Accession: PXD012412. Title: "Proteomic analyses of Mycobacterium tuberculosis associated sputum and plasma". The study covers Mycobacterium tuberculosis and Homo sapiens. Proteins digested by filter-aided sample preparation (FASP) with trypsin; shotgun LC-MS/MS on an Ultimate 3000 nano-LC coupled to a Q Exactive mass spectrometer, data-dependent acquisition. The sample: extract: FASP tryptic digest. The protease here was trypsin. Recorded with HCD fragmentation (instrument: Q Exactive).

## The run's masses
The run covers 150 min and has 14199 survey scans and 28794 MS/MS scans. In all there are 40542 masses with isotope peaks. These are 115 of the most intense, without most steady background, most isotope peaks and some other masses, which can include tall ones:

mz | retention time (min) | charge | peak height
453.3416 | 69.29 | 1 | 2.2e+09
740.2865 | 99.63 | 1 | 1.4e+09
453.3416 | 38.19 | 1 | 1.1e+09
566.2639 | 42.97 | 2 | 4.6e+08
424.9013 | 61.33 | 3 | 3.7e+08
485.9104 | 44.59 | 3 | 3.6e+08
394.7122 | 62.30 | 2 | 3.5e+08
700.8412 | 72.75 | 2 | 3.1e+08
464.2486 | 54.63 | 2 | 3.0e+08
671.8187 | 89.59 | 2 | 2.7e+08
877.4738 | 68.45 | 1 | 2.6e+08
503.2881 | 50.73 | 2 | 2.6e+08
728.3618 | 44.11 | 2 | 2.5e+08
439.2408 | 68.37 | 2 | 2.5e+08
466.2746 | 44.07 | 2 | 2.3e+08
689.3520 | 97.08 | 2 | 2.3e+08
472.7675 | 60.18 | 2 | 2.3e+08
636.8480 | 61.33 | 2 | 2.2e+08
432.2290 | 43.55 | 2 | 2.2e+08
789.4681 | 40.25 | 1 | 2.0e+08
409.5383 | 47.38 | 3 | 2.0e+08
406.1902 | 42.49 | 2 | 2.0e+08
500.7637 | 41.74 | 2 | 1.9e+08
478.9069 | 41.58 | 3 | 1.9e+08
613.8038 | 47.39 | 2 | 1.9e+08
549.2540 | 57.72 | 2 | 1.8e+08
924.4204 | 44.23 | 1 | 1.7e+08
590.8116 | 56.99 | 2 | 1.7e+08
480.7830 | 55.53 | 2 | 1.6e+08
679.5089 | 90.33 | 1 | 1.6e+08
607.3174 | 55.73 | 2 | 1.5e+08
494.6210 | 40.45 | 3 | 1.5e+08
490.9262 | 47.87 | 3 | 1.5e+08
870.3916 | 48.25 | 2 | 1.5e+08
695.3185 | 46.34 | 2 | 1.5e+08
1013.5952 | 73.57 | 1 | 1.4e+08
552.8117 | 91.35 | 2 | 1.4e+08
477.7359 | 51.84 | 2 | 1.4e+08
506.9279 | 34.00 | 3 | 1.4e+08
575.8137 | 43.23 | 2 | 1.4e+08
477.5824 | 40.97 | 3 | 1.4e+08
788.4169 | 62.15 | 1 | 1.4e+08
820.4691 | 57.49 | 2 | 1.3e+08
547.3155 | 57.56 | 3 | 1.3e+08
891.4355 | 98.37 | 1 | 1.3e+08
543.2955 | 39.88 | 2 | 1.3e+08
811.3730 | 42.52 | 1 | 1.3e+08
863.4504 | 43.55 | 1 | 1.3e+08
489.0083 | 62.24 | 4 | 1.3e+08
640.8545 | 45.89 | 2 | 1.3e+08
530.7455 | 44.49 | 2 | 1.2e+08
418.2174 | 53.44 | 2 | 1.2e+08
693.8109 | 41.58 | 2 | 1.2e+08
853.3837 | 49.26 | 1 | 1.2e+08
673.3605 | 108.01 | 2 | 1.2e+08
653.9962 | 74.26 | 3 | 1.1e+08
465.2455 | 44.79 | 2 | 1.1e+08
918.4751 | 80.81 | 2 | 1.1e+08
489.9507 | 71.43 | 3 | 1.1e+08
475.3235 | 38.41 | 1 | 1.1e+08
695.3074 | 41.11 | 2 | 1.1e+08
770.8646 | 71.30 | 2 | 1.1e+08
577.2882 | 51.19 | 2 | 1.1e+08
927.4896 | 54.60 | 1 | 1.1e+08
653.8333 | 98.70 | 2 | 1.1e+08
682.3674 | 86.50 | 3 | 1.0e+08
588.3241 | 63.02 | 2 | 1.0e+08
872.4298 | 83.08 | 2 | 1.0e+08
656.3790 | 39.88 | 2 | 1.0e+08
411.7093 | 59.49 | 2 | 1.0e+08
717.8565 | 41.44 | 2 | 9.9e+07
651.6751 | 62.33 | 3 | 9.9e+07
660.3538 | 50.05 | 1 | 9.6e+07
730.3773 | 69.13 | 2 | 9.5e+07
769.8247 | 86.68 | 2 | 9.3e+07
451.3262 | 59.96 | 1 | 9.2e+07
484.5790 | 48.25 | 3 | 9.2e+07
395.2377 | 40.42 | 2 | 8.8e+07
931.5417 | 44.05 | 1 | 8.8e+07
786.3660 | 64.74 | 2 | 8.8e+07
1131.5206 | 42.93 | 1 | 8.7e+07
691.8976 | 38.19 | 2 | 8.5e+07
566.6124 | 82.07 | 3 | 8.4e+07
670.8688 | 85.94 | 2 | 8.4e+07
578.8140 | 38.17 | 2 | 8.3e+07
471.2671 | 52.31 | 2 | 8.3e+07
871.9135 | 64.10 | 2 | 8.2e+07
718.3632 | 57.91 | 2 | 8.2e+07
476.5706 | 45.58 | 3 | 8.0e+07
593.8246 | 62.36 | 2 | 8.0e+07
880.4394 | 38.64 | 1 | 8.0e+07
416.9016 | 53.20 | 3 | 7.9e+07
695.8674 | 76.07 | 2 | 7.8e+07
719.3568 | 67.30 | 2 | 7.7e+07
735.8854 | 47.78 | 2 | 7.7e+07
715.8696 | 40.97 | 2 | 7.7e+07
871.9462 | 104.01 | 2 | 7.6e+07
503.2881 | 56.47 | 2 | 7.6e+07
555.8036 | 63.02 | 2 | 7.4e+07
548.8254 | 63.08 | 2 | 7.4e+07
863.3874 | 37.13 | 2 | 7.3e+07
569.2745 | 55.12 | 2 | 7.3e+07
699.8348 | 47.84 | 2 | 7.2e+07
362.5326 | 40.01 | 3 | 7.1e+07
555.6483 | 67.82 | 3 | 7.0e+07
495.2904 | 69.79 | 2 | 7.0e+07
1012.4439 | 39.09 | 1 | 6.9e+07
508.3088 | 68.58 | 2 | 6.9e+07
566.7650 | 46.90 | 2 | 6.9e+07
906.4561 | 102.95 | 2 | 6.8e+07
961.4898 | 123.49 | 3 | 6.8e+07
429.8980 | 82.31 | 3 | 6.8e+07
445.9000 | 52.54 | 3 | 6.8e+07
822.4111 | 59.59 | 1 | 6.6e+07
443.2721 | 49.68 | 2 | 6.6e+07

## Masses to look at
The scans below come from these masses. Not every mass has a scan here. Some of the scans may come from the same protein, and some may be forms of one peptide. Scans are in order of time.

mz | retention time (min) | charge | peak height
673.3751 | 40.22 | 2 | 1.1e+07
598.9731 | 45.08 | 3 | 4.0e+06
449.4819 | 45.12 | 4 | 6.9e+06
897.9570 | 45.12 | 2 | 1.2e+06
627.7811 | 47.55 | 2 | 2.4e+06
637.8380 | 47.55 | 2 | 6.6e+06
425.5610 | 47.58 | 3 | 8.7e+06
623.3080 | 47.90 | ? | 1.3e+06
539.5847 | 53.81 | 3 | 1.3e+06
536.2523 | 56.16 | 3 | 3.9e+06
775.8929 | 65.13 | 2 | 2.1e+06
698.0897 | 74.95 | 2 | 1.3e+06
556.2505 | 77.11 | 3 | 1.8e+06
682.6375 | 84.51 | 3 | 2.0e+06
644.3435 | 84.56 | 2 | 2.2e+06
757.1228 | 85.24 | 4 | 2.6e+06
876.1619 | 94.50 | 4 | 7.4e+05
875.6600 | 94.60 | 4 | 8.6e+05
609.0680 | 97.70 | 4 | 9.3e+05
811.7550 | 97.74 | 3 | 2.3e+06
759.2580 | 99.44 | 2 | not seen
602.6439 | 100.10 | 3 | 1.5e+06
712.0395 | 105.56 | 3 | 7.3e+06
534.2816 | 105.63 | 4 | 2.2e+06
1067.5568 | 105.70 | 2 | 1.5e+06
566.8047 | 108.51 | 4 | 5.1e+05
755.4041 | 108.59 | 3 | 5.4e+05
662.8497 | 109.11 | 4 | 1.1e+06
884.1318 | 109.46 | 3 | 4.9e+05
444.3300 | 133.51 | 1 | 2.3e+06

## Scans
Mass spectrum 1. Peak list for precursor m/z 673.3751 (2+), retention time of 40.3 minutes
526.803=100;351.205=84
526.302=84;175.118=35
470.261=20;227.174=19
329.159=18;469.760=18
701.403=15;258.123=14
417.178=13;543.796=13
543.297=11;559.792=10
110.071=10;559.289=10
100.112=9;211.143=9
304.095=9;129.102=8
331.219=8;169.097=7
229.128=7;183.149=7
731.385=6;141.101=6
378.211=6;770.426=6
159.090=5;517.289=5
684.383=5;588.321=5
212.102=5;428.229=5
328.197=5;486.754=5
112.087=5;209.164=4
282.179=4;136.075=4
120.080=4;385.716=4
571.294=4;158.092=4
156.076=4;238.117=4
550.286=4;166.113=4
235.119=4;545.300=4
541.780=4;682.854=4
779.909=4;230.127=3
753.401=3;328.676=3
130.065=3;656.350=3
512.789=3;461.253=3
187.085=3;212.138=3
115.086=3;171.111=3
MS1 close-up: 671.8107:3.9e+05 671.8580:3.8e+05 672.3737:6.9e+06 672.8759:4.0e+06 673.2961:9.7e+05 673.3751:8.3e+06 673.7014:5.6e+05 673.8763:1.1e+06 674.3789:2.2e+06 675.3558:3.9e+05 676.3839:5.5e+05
Call: no reliable match

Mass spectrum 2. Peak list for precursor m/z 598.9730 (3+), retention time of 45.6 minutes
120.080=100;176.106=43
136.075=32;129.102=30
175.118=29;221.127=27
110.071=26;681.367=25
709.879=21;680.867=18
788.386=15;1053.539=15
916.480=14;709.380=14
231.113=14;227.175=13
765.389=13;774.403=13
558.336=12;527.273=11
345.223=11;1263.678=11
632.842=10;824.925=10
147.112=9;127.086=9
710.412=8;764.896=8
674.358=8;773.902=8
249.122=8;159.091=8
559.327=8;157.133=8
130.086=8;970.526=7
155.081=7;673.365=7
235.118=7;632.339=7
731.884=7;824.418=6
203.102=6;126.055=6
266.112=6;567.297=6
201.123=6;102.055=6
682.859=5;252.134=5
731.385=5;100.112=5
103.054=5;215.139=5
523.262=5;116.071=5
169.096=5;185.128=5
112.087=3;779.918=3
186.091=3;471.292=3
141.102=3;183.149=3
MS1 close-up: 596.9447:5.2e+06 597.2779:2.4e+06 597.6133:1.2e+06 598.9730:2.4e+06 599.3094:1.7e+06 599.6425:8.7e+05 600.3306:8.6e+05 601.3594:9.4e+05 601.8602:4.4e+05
Call: FTEGPPLHKDDVNGIR
Estimated confidence: confident, 99%
From: Matrix metalloproteinase-9 (MMP9, P14780)
What each peak is: {"120.080": "immonium F", "175.118": "y(1)", "221.127": "a(2)", "110.071": "immonium H", "681.367": "y(12)^2 13C", "709.879": "y(13)^2 13C", "680.867": "y(12)^2", "788.386": "y(7)", "1053.539": "y(9)", "916.480": "y(8)", "709.380": "y(13)^2", "231.113": "b(2)-H2O", "765.389": "y(14)-NH3^2", "774.403": "y(14)^2 13C", "558.336": "y(5)", "527.273": "y(9)^2", "345.223": "y(3)", "1263.678": "y(11)", "632.842": "y(11)^2 13C", "824.925": "y(15)^2 13C", "127.086": "int GP-CO", "764.896": "y(14)-H2O^2", "773.902": "y(14)^2", "249.122": "b(2)", "155.081": "int GP", "673.365": "y(6)", "632.339": "y(11)^2", "824.418": "y(15)^2", "102.055": "immonium E", "252.134": "int GPP", "112.087": "immonium R-NH3"}

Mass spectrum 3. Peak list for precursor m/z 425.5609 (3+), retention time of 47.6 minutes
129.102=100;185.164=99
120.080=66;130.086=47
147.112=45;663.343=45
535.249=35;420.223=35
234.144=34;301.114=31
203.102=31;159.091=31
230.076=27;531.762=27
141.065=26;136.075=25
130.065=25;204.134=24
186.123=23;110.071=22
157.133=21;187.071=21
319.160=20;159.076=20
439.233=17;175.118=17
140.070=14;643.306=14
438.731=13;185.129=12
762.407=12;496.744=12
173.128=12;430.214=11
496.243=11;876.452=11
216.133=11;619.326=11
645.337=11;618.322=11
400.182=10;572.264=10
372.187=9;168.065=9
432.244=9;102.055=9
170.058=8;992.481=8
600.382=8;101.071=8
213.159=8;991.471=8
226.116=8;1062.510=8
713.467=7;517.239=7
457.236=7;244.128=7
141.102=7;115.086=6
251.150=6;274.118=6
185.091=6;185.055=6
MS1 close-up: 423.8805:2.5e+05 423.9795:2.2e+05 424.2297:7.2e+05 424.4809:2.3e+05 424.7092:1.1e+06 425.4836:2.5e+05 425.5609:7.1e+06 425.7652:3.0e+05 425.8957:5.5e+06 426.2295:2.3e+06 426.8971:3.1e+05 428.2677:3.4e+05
Call: VIADNVKDWSK
Estimated confidence: confident, 99%
From: Triosephosphate isomerase (TPI1, P60174)
What each peak is: {"129.102": "y(1)-H2O", "185.164": "a(2)", "130.086": "y(1)-NH3", "147.112": "y(1)", "663.343": "y(5)", "535.249": "y(4)", "420.223": "y(3)", "234.144": "y(2)", "301.114": "int ADN", "159.091": "immonium W", "230.076": "int DN", "531.762": "y(9)^2", "157.133": "int IA-CO", "187.071": "int AD", "159.076": "int AD-CO", "438.731": "y(7)^2", "185.129": "int IA", "762.407": "y(6)", "496.744": "y(8)^2 13C", "430.214": "y(7)-NH3^2", "496.243": "y(8)^2", "876.452": "y(7)", "216.133": "y(2)-H2O", "645.337": "y(5)-H2O", "400.182": "int ADNV", "213.159": "b(2)", "1062.510": "y(9)", "517.239": "y(4)-H2O", "457.236": "int DNVK", "244.128": "int KD", "274.118": "int WS"}

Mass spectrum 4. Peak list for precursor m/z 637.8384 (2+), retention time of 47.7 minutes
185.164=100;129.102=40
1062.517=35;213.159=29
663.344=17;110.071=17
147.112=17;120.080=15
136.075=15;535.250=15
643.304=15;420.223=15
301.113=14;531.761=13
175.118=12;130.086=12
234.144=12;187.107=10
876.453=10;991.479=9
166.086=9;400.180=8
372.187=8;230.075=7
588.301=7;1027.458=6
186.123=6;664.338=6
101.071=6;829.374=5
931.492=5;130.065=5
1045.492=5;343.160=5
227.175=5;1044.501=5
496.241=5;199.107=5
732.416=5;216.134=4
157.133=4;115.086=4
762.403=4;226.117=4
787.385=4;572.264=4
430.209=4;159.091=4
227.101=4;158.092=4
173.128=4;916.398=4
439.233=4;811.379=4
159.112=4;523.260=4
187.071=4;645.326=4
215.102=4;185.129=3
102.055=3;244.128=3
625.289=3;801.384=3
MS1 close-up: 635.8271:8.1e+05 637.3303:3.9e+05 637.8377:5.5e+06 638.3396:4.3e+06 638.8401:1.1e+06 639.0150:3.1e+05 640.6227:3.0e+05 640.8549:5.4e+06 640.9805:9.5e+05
Same neutral mass as scan 3, in a different charge state and at about the same time. The peaks in common include scan 3's y(2), y(3), y(4), y(5), y(7), y(8)^2, y(9) and y(9)^2.
Call: VIADNVKDWSK
Estimated confidence: confident, 99%
From: Triosephosphate isomerase (TPI1, P60174)
What each peak is: {"185.164": "a(2)", "129.102": "y(1)-H2O", "1062.517": "y(9)", "213.159": "b(2)", "663.344": "y(5)", "147.112": "y(1)", "535.250": "y(4)", "420.223": "y(3)", "301.113": "int ADN", "531.761": "y(9)^2", "130.086": "y(1)-NH3", "234.144": "y(2)", "876.453": "y(7)", "991.479": "y(8)", "400.180": "int ADNV", "230.075": "int DN", "588.301": "y(10)^2", "1045.492": "y(9)-NH3", "1044.501": "y(9)-H2O", "496.241": "y(8)^2", "216.134": "y(2)-H2O", "157.133": "int IA-CO", "430.209": "int KDW", "159.091": "immonium W", "187.071": "int AD", "185.129": "int IA", "244.128": "int KD"}

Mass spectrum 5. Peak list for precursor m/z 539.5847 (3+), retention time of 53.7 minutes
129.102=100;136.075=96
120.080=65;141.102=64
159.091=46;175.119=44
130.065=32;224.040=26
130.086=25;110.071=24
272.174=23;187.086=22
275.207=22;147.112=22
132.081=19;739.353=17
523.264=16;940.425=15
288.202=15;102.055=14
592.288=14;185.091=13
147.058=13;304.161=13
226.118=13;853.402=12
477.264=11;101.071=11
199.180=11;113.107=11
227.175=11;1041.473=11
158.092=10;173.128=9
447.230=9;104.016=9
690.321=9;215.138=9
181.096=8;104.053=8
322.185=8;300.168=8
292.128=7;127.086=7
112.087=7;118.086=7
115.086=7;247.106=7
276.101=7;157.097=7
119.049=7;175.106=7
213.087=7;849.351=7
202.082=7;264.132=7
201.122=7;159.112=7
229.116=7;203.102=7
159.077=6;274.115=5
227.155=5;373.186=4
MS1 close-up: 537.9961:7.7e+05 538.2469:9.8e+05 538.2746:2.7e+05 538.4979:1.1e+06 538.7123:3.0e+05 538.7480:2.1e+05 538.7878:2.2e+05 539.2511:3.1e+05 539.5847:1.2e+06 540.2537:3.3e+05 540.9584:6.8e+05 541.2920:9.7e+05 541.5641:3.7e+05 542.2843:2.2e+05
Call: LWCATTSNFDSDKK at M+1
Estimated confidence: confident, 99%
From: Matrix metalloproteinase-9 (MMP9, P14780)
What each peak is: {"129.102": "y(1)-H2O", "120.080": "immonium F", "159.091": "immonium W", "130.086": "y(1)-NH3", "272.174": "a(2)", "275.207": "y(2)", "147.112": "y(1)", "739.353": "y(6)", "940.425": "y(8)", "592.288": "y(5)", "853.402": "y(7)", "477.264": "y(4)", "1041.473": "y(9)", "300.168": "b(2)", "276.101": "int CAT"}

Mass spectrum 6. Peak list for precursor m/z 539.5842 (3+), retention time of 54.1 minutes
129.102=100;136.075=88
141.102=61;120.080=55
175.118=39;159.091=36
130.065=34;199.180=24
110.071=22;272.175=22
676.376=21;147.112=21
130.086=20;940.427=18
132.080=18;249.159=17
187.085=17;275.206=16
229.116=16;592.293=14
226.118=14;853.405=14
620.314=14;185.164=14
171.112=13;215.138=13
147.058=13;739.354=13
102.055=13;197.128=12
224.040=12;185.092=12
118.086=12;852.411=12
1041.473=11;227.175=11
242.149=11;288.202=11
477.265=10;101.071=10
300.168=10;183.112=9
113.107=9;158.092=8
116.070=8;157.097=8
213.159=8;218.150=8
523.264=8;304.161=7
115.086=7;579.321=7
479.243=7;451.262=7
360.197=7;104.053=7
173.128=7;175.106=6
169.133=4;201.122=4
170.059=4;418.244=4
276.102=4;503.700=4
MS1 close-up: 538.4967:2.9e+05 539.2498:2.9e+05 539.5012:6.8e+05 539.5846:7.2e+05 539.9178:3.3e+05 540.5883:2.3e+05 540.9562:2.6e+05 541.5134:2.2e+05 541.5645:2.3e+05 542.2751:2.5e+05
Call: LWCATTSNFDSDKK at M+1
Estimated confidence: confident, 98%
From: Matrix metalloproteinase-9 (MMP9, P14780)
What each peak is: {"129.102": "y(1)-H2O", "120.080": "immonium F", "159.091": "immonium W", "272.175": "a(2)", "147.112": "y(1)", "130.086": "y(1)-NH3", "940.427": "y(8)", "275.206": "y(2)", "592.293": "y(5)", "853.405": "y(7)", "739.354": "y(6)", "1041.473": "y(9)", "477.265": "y(4)", "300.168": "b(2)", "276.102": "int CAT"}

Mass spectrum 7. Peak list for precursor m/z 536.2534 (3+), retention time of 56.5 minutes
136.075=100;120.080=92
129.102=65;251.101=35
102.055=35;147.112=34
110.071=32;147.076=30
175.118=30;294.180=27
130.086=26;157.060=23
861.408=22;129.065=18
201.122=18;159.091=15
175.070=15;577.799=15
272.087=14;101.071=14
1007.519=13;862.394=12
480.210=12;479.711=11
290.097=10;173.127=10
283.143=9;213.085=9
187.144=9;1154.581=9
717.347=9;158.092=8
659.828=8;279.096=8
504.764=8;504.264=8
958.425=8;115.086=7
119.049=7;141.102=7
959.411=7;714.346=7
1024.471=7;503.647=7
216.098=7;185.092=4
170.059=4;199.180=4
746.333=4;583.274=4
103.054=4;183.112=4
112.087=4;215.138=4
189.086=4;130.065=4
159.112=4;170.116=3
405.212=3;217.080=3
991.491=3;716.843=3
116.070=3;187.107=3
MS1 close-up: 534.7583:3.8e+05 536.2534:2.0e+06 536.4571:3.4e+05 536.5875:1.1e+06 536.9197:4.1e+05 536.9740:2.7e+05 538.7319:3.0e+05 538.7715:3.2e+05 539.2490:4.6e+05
Call: SSDYFGNGRVTEFK
Estimated confidence: fairly confident, 90%
From: Alpha-amylase 1A (AMY1A, P0DUB6) (or a close relative)
What each peak is: {"136.075": "immonium Y", "120.080": "immonium F", "129.102": "y(1)-H2O", "251.101": "int DY-CO", "102.055": "immonium E", "147.112": "y(1)", "147.076": "a(2)", "294.180": "y(2)", "130.086": "y(1)-NH3", "157.060": "b(2)-H2O", "201.122": "int VT", "175.070": "b(2)", "577.799": "y(10)^2", "272.087": "b(3)-H2O", "1007.519": "y(9)", "290.097": "b(3)", "173.127": "int VT-CO", "1154.581": "y(10)", "279.096": "int DY", "504.764": "y(9)^2 13C", "504.264": "y(9)^2", "183.112": "int VT-H2O", "112.087": "immonium R-NH3", "405.212": "y(3)-H2O", "716.843": "y(12)^2"}

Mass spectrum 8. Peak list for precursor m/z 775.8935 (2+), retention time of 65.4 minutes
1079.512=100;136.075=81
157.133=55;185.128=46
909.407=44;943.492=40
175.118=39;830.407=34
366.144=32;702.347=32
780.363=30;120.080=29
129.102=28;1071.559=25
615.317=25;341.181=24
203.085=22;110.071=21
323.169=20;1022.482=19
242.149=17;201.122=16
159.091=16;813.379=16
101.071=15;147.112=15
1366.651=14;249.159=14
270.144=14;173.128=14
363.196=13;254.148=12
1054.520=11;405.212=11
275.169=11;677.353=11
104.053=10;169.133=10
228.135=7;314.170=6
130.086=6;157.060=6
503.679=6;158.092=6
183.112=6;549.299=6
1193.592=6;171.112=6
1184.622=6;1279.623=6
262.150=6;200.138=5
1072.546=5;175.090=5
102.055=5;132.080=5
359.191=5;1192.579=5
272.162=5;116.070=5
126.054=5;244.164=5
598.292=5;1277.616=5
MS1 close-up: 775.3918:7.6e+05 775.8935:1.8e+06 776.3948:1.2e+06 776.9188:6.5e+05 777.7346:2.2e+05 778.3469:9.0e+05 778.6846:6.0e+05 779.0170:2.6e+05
Call: AISSIGLECQSVTSR
Estimated confidence: confident, 99%
From: Resistin (RETN, Q9HD89)
What each peak is: {"1079.512": "y(10)", "157.133": "a(2)", "185.128": "b(2)", "909.407": "y(8)", "175.118": "y(1)", "780.363": "y(7)", "341.181": "b(4)-H2O", "1022.482": "y(9)", "101.071": "immonium Q", "1366.651": "y(13)", "363.196": "y(3)", "254.148": "b(3)-H2O", "677.353": "y(6)", "158.092": "y(1)-NH3", "549.299": "y(5)", "1193.592": "y(11) 13C", "1279.623": "y(12)", "262.150": "y(2)", "102.055": "immonium E", "359.191": "b(4)", "1192.579": "y(11)", "272.162": "b(3)", "244.164": "a(3)"}

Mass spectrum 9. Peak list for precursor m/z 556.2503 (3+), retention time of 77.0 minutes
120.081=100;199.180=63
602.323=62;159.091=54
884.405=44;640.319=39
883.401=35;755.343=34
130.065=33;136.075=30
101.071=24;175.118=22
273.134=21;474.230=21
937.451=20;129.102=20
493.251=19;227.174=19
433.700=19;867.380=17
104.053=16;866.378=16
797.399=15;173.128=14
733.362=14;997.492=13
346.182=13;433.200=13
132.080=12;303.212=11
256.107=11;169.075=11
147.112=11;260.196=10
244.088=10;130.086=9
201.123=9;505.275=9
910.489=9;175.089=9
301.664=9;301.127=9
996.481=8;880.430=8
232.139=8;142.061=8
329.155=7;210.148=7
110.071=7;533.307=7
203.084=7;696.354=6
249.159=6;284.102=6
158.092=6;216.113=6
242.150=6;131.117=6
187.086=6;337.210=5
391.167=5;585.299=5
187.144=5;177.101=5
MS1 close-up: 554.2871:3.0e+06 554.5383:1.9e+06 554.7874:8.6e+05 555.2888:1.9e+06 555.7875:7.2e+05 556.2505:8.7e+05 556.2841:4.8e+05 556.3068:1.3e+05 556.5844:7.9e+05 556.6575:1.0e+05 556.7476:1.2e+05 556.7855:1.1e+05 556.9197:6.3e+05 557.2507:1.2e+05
Call: no reliable match

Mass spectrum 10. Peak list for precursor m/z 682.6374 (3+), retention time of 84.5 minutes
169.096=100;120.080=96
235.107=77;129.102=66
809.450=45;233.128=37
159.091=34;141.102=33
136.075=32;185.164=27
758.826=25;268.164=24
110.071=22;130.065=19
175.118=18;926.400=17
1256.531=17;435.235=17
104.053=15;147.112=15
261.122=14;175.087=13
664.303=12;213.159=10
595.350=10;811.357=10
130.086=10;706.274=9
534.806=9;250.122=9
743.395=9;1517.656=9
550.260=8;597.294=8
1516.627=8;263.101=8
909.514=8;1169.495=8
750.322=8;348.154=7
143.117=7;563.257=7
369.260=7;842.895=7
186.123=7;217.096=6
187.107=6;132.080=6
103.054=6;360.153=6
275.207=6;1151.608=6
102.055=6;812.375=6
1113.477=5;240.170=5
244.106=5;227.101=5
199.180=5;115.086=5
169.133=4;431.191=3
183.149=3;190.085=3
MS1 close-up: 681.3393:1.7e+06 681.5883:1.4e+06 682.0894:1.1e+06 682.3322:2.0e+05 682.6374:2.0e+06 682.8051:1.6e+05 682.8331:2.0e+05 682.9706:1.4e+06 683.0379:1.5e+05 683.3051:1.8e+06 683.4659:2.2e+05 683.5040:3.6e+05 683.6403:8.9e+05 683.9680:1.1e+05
Call: DFPAVPYSGWDFNDGKCK
Estimated confidence: confident, 99%
From: Alpha-amylase 1A (AMY1A, P0DUB6) (or a close relative)
What each peak is: {"120.080": "immonium F", "235.107": "a(2)", "129.102": "y(1)-H2O", "159.091": "immonium W", "136.075": "immonium Y", "758.826": "y(13)^2", "268.164": "int PAV", "926.400": "y(8)", "1256.531": "y(11)", "435.235": "y(4)", "147.112": "y(1)", "664.303": "y(6)", "130.086": "y(1)-NH3", "706.274": "int PYSGWD", "250.122": "y(2)", "550.260": "y(5)", "263.101": "b(2)", "1169.495": "y(10)", "348.154": "int PYS", "360.153": "b(3)", "431.191": "b(4)"}

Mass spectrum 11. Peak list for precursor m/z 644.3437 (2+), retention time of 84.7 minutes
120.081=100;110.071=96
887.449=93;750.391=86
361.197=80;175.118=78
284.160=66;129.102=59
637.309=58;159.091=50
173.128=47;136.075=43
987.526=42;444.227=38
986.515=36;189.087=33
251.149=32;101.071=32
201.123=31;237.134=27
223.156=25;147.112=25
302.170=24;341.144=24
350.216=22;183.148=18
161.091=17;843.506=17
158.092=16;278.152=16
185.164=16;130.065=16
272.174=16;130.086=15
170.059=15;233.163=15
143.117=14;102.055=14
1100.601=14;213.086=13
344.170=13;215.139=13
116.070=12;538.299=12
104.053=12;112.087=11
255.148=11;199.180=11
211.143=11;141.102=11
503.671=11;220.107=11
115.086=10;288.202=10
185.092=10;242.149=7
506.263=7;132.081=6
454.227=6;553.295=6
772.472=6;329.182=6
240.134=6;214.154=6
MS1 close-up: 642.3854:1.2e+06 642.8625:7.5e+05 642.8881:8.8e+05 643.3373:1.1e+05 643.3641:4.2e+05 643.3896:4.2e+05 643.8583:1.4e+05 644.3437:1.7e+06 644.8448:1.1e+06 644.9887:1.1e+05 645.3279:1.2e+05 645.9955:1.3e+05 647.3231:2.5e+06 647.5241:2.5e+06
Call: TSIVHLFEWR
Estimated confidence: confident, 99%
From: Alpha-amylase 1A (AMY1A, P0DUB6) (or a close relative)
What each peak is: {"120.081": "immonium F", "110.071": "immonium H", "887.449": "y(6)", "750.391": "y(5)", "361.197": "y(2)", "175.118": "y(1)", "284.160": "b(3)-H2O", "637.309": "y(4)", "159.091": "immonium W", "173.128": "int SI-CO", "987.526": "y(7) 13C", "444.227": "y(6)^2", "986.515": "y(7)", "189.087": "b(2)", "251.149": "int HL", "201.123": "int SI", "237.134": "int VH", "223.156": "int HL-CO", "302.170": "b(3)", "350.216": "int IVH", "161.091": "a(2)", "158.092": "y(1)-NH3", "102.055": "immonium E", "344.170": "y(2)-NH3", "538.299": "b(5)", "112.087": "immonium R-NH3"}

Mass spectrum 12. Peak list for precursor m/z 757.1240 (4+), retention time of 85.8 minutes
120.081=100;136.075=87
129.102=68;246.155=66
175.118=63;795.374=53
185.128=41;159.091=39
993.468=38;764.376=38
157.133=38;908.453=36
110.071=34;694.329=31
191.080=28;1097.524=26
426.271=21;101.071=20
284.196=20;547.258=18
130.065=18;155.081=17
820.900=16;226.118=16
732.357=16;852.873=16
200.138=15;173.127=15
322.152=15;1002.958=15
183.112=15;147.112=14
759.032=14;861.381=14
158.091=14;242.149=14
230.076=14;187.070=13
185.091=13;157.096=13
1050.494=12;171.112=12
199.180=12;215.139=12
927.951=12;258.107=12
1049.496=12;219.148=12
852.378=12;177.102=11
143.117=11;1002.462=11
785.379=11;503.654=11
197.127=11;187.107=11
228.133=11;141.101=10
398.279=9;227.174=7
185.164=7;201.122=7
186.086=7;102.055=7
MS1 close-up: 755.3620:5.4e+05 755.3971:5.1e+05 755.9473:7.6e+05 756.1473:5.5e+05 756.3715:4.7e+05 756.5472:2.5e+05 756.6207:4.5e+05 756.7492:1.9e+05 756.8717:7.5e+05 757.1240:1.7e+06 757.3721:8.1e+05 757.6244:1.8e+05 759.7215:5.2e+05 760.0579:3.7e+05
Call: ALVFVDNHDNQRGHGAGGASILTFWDAR at M+1
Estimated confidence: fairly confident, 85%
From: Alpha-amylase 1A (AMY1A, P0DUB6) (or a close relative)
What each peak is: {"120.081": "immonium F", "246.155": "y(2)", "175.118": "y(1)", "795.374": "y(6)", "185.128": "b(2)", "159.091": "immonium W", "993.468": "b(9)-H2O", "157.133": "a(2)", "908.453": "y(7)", "110.071": "immonium H", "694.329": "y(5)", "101.071": "immonium Q", "284.196": "b(3)", "547.258": "y(4)", "173.127": "int SI-CO", "1002.958": "b(20)^2 13C", "183.112": "int SI-H2O", "158.091": "y(1)-NH3", "230.076": "int DN", "187.070": "int DA", "1050.494": "b(21)-NH3^2", "199.180": "int IL-CO", "215.139": "int LT", "1002.462": "b(20)^2", "197.127": "int LT-H2O", "227.174": "int IL", "201.122": "int SI", "186.086": "int GAG"}

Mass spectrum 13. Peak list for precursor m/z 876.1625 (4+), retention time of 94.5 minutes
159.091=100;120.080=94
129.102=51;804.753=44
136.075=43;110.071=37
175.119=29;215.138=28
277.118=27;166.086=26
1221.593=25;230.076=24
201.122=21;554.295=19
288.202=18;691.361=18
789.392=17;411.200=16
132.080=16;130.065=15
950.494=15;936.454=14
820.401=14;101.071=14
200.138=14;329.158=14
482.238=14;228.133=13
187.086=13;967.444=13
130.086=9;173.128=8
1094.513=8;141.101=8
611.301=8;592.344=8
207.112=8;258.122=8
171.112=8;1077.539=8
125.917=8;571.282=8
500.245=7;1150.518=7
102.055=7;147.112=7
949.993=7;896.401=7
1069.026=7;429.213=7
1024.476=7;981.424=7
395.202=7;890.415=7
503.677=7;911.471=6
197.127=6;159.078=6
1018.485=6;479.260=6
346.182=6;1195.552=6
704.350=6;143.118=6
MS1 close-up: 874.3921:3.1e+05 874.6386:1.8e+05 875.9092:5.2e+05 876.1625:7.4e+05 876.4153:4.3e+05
Call: ELWAALNAWKENFM[Oxidation]TVDQDGSGTVEHHELR at M+2
Estimated confidence: fairly confident, 90%
From: Grancalcin (GCA, P28676)
What each peak is: {"159.091": "immonium W", "120.080": "immonium F", "110.071": "immonium H", "175.119": "y(1)", "215.138": "a(2)", "1221.593": "y(11)", "201.122": "int TV", "554.295": "y(4)", "288.202": "y(2)", "691.361": "y(5)", "411.200": "b(3)-H2O", "820.401": "y(6)", "101.071": "immonium Q", "200.138": "int LN-CO", "329.158": "int WAA", "482.238": "b(4)-H2O", "228.133": "int LN", "173.128": "int TV-CO", "611.301": "y(11)^2", "258.122": "int WA", "1077.539": "y(9)", "571.282": "b(5)", "500.245": "b(4)", "102.055": "a(1)", "429.213": "b(3)", "1024.476": "y(27)^3", "890.415": "y(16)^2", "1018.485": "b(17)^2", "346.182": "y(5)^2"}

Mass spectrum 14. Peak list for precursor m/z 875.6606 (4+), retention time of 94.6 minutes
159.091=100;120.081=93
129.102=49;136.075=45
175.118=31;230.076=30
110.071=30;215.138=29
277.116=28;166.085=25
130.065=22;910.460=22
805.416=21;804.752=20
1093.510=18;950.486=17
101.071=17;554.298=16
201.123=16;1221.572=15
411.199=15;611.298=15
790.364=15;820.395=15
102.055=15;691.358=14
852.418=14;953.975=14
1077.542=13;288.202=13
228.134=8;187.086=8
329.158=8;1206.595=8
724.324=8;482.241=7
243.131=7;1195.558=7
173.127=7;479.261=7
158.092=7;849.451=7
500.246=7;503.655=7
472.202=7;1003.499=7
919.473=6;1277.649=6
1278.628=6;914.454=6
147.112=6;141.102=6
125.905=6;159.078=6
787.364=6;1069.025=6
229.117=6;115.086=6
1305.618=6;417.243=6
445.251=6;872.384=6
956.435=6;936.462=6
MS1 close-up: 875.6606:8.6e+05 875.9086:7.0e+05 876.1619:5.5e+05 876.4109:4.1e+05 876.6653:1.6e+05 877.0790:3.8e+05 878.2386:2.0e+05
Call: ELWAALNAWKENFM[Oxidation]TVDQDGSGTVEHHELR
Estimated confidence: fairly confident, 90%
From: Grancalcin (GCA, P28676)
What each peak is: {"159.091": "immonium W", "120.081": "immonium F", "175.118": "y(1)", "110.071": "immonium H", "215.138": "a(2)", "101.071": "immonium Q", "554.298": "y(4)", "201.123": "int TV", "1221.572": "y(11)", "411.199": "b(3)-H2O", "611.298": "y(11)^2", "790.364": "y(14)^2", "820.395": "y(6)", "102.055": "a(1)", "691.358": "y(5)", "852.418": "b(8)-NH3", "1077.542": "y(9)", "288.202": "y(2)", "228.134": "int LN", "329.158": "int WAA", "724.324": "y(13)-NH3^2", "482.241": "b(4)-H2O", "243.131": "b(2)", "173.127": "int TV-CO", "158.092": "y(1)-NH3", "500.246": "b(4)", "1003.499": "y(8)-NH3", "919.473": "y(7)", "229.117": "int VE", "417.243": "y(3)"}

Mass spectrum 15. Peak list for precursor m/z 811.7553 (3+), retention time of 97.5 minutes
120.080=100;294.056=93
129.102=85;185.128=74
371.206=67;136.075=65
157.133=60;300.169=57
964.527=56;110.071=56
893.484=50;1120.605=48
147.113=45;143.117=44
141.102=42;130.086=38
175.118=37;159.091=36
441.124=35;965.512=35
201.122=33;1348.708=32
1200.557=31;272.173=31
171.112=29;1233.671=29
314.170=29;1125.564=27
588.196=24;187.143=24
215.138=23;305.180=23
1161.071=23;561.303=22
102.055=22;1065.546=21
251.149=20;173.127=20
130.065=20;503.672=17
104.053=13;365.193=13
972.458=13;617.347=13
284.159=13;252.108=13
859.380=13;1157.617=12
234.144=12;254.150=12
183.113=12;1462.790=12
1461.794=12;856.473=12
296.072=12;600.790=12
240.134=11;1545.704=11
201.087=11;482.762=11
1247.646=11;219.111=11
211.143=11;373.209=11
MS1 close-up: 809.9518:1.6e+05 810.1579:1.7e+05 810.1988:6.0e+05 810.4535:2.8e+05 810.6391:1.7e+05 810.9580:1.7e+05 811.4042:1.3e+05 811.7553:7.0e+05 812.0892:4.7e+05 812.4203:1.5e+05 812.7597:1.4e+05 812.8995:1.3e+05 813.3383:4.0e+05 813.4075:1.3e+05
Call: IAEYMNHLIDIGVAGFRLDASK
Estimated confidence: tentative, 50%
Other contenders: IAEYMNHLIDIGVAGFRIDASK [tentative, 50%]
The sequence fits with Ile and with Leu.
From: Alpha-amylase 1A (AMY1A, P0DUB6) (or a close relative)
What each peak is, taking the likeliest candidate: {"120.080": "immonium F", "129.102": "y(1)-H2O", "185.128": "b(2)", "136.075": "immonium Y", "157.133": "a(2)", "964.527": "y(9)", "110.071": "immonium H", "893.484": "y(8)", "1120.605": "y(11)", "147.113": "y(1)", "143.117": "int IG-CO", "130.086": "y(1)-NH3", "1348.708": "y(13)", "1200.557": "b(10)", "171.112": "int IG", "1233.671": "y(12)", "314.170": "b(3)", "305.180": "y(3)", "102.055": "immonium E", "251.149": "int HL", "104.053": "immonium M", "365.193": "int NHL", "972.458": "b(8)", "617.347": "y(12)^2", "252.108": "int NH", "859.380": "b(7)", "234.144": "y(2)", "1462.790": "y(14) 13C", "1461.794": "y(14)", "856.473": "y(16)^2", "600.790": "b(10)^2", "201.087": "int AE", "482.762": "y(9)^2"}

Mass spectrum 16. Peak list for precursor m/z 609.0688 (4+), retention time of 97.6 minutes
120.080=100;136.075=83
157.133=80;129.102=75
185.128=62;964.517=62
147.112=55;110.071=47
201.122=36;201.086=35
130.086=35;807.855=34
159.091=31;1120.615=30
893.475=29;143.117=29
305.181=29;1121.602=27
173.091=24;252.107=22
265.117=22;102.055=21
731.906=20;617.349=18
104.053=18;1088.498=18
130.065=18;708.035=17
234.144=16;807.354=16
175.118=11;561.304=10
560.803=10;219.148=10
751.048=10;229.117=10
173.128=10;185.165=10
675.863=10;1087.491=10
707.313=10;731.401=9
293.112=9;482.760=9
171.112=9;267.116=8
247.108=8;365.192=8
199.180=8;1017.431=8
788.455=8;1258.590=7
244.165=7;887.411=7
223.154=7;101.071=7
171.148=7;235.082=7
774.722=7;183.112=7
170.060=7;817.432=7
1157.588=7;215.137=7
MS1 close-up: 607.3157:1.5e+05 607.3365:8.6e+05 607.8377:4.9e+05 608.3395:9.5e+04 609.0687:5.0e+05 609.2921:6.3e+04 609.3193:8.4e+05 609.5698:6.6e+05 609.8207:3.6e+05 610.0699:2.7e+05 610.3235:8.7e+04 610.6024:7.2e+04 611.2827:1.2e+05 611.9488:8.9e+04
Call: IAEYMNHLIDIGVAGFRLDASK
Estimated confidence: tentative, 45%
Other contenders: IAEYMNHLIDIGVAGFRIDASK [tentative, 45%]
The sequence fits with Ile and with Leu.
From: Alpha-amylase 1A (AMY1A, P0DUB6) (or a close relative)
What each peak is, taking the likeliest candidate: {"120.080": "immonium F", "136.075": "immonium Y", "157.133": "a(2)", "129.102": "y(1)-H2O", "185.128": "b(2)", "964.517": "y(9)", "147.112": "y(1)", "110.071": "immonium H", "201.122": "int ID-CO", "201.086": "int AE", "130.086": "y(1)-NH3", "1120.615": "y(11)", "893.475": "y(8)", "143.117": "int IG-CO", "305.181": "y(3)", "173.091": "int AE-CO", "252.107": "int NH", "265.117": "int EY-CO", "102.055": "immonium E", "617.349": "y(12)^2", "104.053": "immonium M", "234.144": "y(2)", "561.304": "y(11)^2 13C", "560.803": "y(11)^2", "229.117": "int ID", "731.401": "y(14)^2", "293.112": "int EY", "482.760": "y(9)^2", "171.112": "int IG", "365.192": "int NHL"}

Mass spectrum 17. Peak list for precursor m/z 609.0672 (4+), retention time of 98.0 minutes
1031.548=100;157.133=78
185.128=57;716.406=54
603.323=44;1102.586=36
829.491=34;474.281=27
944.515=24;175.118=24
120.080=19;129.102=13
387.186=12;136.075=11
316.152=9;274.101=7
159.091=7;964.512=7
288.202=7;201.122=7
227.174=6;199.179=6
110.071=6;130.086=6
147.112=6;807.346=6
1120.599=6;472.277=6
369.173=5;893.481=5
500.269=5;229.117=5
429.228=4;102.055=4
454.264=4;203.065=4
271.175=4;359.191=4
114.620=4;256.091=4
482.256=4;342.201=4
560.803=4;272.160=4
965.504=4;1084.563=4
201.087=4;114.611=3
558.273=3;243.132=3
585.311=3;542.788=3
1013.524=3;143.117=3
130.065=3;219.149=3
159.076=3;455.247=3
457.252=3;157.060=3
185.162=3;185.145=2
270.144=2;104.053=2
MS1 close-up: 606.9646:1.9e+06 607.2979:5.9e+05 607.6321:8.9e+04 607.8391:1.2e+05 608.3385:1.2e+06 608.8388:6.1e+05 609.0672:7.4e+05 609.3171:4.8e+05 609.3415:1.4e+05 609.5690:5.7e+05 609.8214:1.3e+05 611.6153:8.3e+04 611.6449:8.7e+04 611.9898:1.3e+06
Call: IAEYMNHLIDIGVAGFRLDASK
Estimated confidence: doubtful, 30%
Other contenders: IAEYMNHLIDIGVAGFRIDASK [doubtful, 30%]
The sequence fits with Ile and with Leu.
From: Alpha-amylase 1A (AMY1A, P0DUB6) (or a close relative), if the peptide is right
What each peak is, taking the likeliest candidate: {"157.133": "a(2)", "185.128": "b(2)", "1102.586": "y(11)-H2O", "120.080": "immonium F", "129.102": "y(1)-H2O", "136.075": "immonium Y", "274.101": "int DAS", "964.512": "y(9)", "110.071": "immonium H", "130.086": "y(1)-NH3", "147.112": "y(1)", "1120.599": "y(11)", "893.481": "y(8)", "102.055": "immonium E", "256.091": "int DAS-H2O", "342.201": "int LID", "560.803": "y(11)^2", "104.053": "immonium M"}
Probable co-eluting peptide: LASDLLEWIR (2+), giving y(1) 175.118, b(3) 272.160, y(2) 288.202, b(4) 387.186, y(3) 474.281, b(5) 500.269, y(4) 603.323, y(5) 716.406, y(6) 829.491, y(7) 944.515, y(8) 1031.548

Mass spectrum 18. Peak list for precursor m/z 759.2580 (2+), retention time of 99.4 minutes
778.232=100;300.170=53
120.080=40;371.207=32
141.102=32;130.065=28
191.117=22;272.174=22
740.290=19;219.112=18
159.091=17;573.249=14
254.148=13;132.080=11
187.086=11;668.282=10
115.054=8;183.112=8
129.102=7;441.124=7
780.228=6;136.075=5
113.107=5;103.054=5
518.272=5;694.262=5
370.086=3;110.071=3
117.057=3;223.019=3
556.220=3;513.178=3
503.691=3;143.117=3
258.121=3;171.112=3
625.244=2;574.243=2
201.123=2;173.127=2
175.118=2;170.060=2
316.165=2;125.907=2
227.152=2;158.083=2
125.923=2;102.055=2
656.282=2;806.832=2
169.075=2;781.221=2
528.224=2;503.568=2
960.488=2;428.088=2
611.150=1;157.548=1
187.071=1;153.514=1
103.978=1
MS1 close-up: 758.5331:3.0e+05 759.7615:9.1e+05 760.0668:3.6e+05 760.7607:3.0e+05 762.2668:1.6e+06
Call: unknown

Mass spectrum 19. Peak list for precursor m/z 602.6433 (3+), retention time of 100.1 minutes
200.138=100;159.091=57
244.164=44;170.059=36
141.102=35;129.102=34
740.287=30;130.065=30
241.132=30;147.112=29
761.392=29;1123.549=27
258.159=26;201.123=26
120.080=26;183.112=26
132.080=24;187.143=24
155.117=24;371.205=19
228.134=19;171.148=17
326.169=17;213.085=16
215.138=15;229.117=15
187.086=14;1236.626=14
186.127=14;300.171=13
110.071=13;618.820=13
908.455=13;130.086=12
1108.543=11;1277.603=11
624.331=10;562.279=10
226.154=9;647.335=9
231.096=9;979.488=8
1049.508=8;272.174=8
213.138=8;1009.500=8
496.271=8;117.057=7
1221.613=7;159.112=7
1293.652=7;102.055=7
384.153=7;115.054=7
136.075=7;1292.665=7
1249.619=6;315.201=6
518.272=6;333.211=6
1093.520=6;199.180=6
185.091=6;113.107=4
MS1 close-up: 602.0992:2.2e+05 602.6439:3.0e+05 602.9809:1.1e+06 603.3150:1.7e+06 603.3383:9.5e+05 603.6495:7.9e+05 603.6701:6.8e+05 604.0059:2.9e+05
Call: WVDIALECERYLAPK
Estimated confidence: confident, 99%
From: Alpha-amylase 1A (AMY1A, P0DUB6) (or a close relative)
What each peak is: {"159.091": "immonium W", "244.164": "y(2)", "129.102": "y(1)-H2O", "147.112": "y(1)", "258.159": "a(2)", "130.086": "y(1)-NH3", "1108.543": "y(9)", "226.154": "y(2)-H2O", "979.488": "y(8)", "1221.613": "y(10)", "102.055": "immonium E", "136.075": "immonium Y", "1292.665": "y(11)", "315.201": "y(3)"}

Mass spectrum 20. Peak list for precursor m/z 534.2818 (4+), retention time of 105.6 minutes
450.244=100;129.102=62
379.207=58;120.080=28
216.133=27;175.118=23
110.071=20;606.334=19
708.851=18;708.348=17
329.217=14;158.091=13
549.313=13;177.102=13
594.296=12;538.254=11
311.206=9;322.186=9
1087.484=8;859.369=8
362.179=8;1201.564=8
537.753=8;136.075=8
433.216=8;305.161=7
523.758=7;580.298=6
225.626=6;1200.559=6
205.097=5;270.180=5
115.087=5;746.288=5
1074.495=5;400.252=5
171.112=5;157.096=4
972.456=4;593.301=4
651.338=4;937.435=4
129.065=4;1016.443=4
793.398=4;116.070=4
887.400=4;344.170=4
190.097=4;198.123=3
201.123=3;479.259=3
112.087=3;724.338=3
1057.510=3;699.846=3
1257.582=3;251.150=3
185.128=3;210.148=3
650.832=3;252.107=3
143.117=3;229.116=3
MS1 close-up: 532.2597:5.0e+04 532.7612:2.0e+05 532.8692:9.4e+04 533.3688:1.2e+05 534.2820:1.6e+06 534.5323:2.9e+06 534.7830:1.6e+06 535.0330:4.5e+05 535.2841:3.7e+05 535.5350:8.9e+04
Call: SKIAEYMNHLIDIGVAGFR
Estimated confidence: confident, 99%
From: Alpha-amylase 1A (AMY1A, P0DUB6) (or a close relative)
What each peak is: {"450.244": "y(4)", "129.102": "int GV-CO", "379.207": "y(3)", "120.080": "immonium F", "216.133": "b(2)", "175.118": "y(1)", "110.071": "immonium H", "606.334": "y(6)", "708.851": "b(12)^2 13C", "708.348": "b(12)^2", "329.217": "b(3)", "158.091": "y(1)-NH3", "549.313": "y(5)", "177.102": "int GF-CO", "594.296": "b(10)^2", "538.254": "b(9)^2 13C", "311.206": "b(3)-H2O", "322.186": "y(2)", "362.179": "y(3)-NH3", "537.753": "b(9)^2", "136.075": "immonium Y", "433.216": "y(4)-NH3", "305.161": "y(2)-NH3", "225.626": "y(4)^2", "205.097": "int GF", "270.180": "int IGV", "1074.495": "b(9)", "400.252": "b(4)", "171.112": "int IG", "157.096": "int GV", "651.338": "b(11)^2 13C", "937.435": "b(8)", "129.065": "int AG", "793.398": "b(14)^2", "198.123": "b(2)-H2O", "201.123": "int ID-CO", "479.259": "int HLID", "112.087": "immonium R-NH3", "251.150": "int HL", "185.128": "int IA", "650.832": "b(11)^2", "252.107": "int NH", "143.117": "int IG-CO", "229.116": "int ID"}

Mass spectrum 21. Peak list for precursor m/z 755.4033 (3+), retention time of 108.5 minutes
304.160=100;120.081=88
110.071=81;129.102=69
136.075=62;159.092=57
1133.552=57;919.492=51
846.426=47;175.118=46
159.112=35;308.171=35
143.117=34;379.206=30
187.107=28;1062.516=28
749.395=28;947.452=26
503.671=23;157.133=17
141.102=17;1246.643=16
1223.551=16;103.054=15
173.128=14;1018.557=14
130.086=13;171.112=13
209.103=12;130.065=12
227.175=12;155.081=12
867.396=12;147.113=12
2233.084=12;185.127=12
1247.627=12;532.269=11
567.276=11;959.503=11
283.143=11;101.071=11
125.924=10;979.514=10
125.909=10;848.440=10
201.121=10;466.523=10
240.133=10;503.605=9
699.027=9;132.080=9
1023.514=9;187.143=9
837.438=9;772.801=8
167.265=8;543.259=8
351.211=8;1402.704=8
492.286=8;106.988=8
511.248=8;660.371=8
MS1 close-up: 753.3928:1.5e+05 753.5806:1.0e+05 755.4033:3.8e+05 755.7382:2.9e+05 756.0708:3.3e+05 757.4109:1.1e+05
Call: VAHALAEGLGVIACIGEKLDER
Estimated confidence: confident, 99%
From: Triosephosphate isomerase (TPI1, P60174)
What each peak is: {"304.160": "y(2)", "110.071": "immonium H", "1133.552": "y(10)", "919.492": "b(10)", "846.426": "y(7)", "175.118": "y(1)", "308.171": "b(3)", "143.117": "a(2)", "379.206": "b(4)", "1062.516": "y(9)", "749.395": "b(8)", "157.133": "int AL-CO", "1246.643": "y(11)", "1018.557": "b(11)", "171.112": "b(2)", "209.103": "int AH", "185.127": "int AL", "532.269": "y(4)", "567.276": "y(10)^2", "959.503": "y(8)", "351.211": "a(4)", "1402.704": "y(13)", "492.286": "b(5)", "660.371": "y(5)"}

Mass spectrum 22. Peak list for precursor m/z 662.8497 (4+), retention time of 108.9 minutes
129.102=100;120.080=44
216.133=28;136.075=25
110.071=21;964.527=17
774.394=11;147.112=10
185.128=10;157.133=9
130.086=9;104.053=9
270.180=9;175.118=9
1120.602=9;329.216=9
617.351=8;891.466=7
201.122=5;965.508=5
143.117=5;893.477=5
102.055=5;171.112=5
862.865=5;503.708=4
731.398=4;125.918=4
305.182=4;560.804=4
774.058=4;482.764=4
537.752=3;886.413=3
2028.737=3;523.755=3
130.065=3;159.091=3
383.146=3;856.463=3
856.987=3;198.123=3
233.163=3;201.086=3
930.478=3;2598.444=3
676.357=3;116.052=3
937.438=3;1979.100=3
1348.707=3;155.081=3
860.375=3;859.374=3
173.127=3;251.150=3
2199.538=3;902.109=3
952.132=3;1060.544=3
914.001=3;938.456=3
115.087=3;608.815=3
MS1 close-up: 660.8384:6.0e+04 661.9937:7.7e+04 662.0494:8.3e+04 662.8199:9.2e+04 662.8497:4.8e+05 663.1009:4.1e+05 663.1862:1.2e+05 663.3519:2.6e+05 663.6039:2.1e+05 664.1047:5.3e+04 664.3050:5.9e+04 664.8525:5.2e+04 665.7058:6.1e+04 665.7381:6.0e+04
Call: SKIAEYMNHLIDIGVAGFRLDASK
Estimated confidence: tentative, 50%
Other contenders: SKIAEYMNHLIDIGVAGFRIDASK [tentative, 50%]
The sequence fits with Ile and with Leu.
From: Alpha-amylase 1A (AMY1A, P0DUB6) (or a close relative)
What each peak is, taking the likeliest candidate: {"129.102": "y(1)-H2O", "120.080": "immonium F", "216.133": "b(2)", "136.075": "immonium Y", "110.071": "immonium H", "964.527": "y(9)", "147.112": "y(1)", "185.128": "int IA", "157.133": "int IA-CO", "130.086": "y(1)-NH3", "104.053": "immonium M", "270.180": "int IGV", "1120.602": "y(11)", "329.216": "b(3)", "617.351": "y(12)^2", "143.117": "int IG-CO", "893.477": "y(8)", "102.055": "immonium E", "171.112": "int IG", "731.398": "y(14)^2", "305.182": "y(3)", "560.804": "y(11)^2", "774.058": "y(21)^3", "482.764": "y(9)^2", "537.752": "b(9)^2", "383.146": "int MNH", "856.463": "y(16)^2", "198.123": "b(2)-H2O", "201.086": "int AE", "937.438": "b(8)", "1348.707": "y(13)", "251.150": "int HL", "1060.544": "y(19)^2"}

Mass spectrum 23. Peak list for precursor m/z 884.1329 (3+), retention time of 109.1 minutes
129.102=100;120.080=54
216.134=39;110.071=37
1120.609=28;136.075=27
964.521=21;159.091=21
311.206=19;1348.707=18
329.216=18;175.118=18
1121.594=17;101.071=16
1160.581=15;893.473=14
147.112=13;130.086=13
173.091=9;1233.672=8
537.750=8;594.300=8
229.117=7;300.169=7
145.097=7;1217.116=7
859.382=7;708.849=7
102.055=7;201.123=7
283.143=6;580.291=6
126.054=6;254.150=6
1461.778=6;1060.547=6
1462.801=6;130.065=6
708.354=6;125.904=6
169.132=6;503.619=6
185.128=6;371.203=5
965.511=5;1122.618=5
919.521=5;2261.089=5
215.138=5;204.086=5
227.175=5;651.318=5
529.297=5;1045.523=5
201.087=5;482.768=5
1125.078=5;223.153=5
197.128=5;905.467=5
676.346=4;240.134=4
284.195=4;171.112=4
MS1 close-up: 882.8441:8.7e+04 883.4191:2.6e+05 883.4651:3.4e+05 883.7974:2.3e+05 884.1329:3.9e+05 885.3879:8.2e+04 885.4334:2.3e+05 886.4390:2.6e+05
Call: SKIAEYMNHLIDIGVAGFRLDASK at M+2
Estimated confidence: tentative, 50%
Other contenders: SKIAEYMNHLIDIGVAGFRIDASK at M+2 [tentative, 50%]
The sequence fits with Ile and with Leu.
From: Alpha-amylase 1A (AMY1A, P0DUB6) (or a close relative)
What each peak is, taking the likeliest candidate: {"129.102": "y(1)-H2O", "120.080": "immonium F", "216.134": "b(2)", "110.071": "immonium H", "1120.609": "y(11)", "136.075": "immonium Y", "964.521": "y(9)", "311.206": "b(3)-H2O", "1348.707": "y(13)", "329.216": "b(3)", "1160.581": "y(21)^2", "893.473": "y(8)", "147.112": "y(1)", "130.086": "y(1)-NH3", "173.091": "int AE-CO", "1233.672": "y(12)", "537.750": "b(9)^2", "594.300": "b(10)^2", "229.117": "int ID", "1217.116": "y(22)^2", "102.055": "immonium E", "201.123": "int ID-CO", "1461.778": "y(14)", "1060.547": "y(19)^2", "708.354": "b(12)^2", "185.128": "int IA", "227.175": "int LI", "529.297": "b(5)", "201.087": "int AE", "482.768": "y(9)^2", "1125.078": "y(20)^2", "171.112": "int IG"}

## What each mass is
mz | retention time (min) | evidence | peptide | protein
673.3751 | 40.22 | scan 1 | unlabelled | -
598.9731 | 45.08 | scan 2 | FTEGPPLHKDDVNGIR | MMP9
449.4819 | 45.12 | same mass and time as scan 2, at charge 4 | FTEGPPLHKDDVNGIR | MMP9
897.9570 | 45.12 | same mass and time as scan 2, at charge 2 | FTEGPPLHKDDVNGIR | MMP9
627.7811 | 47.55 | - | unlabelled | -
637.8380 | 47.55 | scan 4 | VIADNVKDWSK | TPI1
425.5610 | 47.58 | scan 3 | VIADNVKDWSK | TPI1
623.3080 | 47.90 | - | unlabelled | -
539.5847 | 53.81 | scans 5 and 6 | LWCATTSNFDSDKK at M+1 | MMP9
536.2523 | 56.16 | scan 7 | SSDYFGNGRVTEFK | AMY1A (or a close relative)
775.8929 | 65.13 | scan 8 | AISSIGLECQSVTSR | RETN
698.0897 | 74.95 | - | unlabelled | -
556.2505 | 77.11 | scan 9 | unlabelled | -
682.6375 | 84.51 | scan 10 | DFPAVPYSGWDFNDGKCK | AMY1A (or a close relative)
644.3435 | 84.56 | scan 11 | TSIVHLFEWR | AMY1A (or a close relative)
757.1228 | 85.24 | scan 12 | ALVFVDNHDNQRGHGAGGASILTFWDAR at M+1 | AMY1A (or a close relative)
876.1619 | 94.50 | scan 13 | ELWAALNAWKENFM[Oxidation]TVDQDGSGTVEHHELR at M+2 | GCA
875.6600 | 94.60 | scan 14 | ELWAALNAWKENFM[Oxidation]TVDQDGSGTVEHHELR | GCA
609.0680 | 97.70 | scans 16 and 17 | IAEYMNHLIDIGVAGFRLDASK (I or L uncertain) | AMY1A (or a close relative)
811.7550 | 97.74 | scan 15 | IAEYMNHLIDIGVAGFRLDASK (I or L uncertain) | AMY1A (or a close relative)
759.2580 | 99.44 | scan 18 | unlabelled | -
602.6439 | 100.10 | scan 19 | WVDIALECERYLAPK | AMY1A (or a close relative)
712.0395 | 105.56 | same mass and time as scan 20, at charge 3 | SKIAEYMNHLIDIGVAGFR | AMY1A (or a close relative)
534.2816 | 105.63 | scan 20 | SKIAEYMNHLIDIGVAGFR | AMY1A (or a close relative)
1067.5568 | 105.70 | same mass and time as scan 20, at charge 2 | SKIAEYMNHLIDIGVAGFR | AMY1A (or a close relative)
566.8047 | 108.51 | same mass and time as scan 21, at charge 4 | VAHALAEGLGVIACIGEKLDER | TPI1
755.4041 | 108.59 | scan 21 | VAHALAEGLGVIACIGEKLDER | TPI1
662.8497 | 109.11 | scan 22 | SKIAEYMNHLIDIGVAGFRLDASK (I or L uncertain) | AMY1A (or a close relative)
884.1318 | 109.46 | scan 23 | SKIAEYMNHLIDIGVAGFRLDASK at M+2 (I or L uncertain) | AMY1A (or a close relative)
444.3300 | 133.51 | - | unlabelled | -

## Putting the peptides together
- Scans 2, 5 and 6: 2 peptides of Matrix metalloproteinase-9 (MMP9, P14780). These scans cover residues 371-384 and 425-440 of its 707 residues.
- Scans 3, 4 and 21: 2 peptides of Triosephosphate isomerase (TPI1, P60174). These scans cover residues 114-135 and 150-160 of its 249 residues.
- Scans 7, 10, 11, 12, 15, 16, 19, 20, 22 and 23: 8 peptides of Alpha-amylase 1A (AMY1A, P0DUB6). These scans cover residues 26-50, 140-157, 192-215, 259-272 and 307-334 of its 511 residues. Each could also come from a close relative. Scan 17 may belong here too.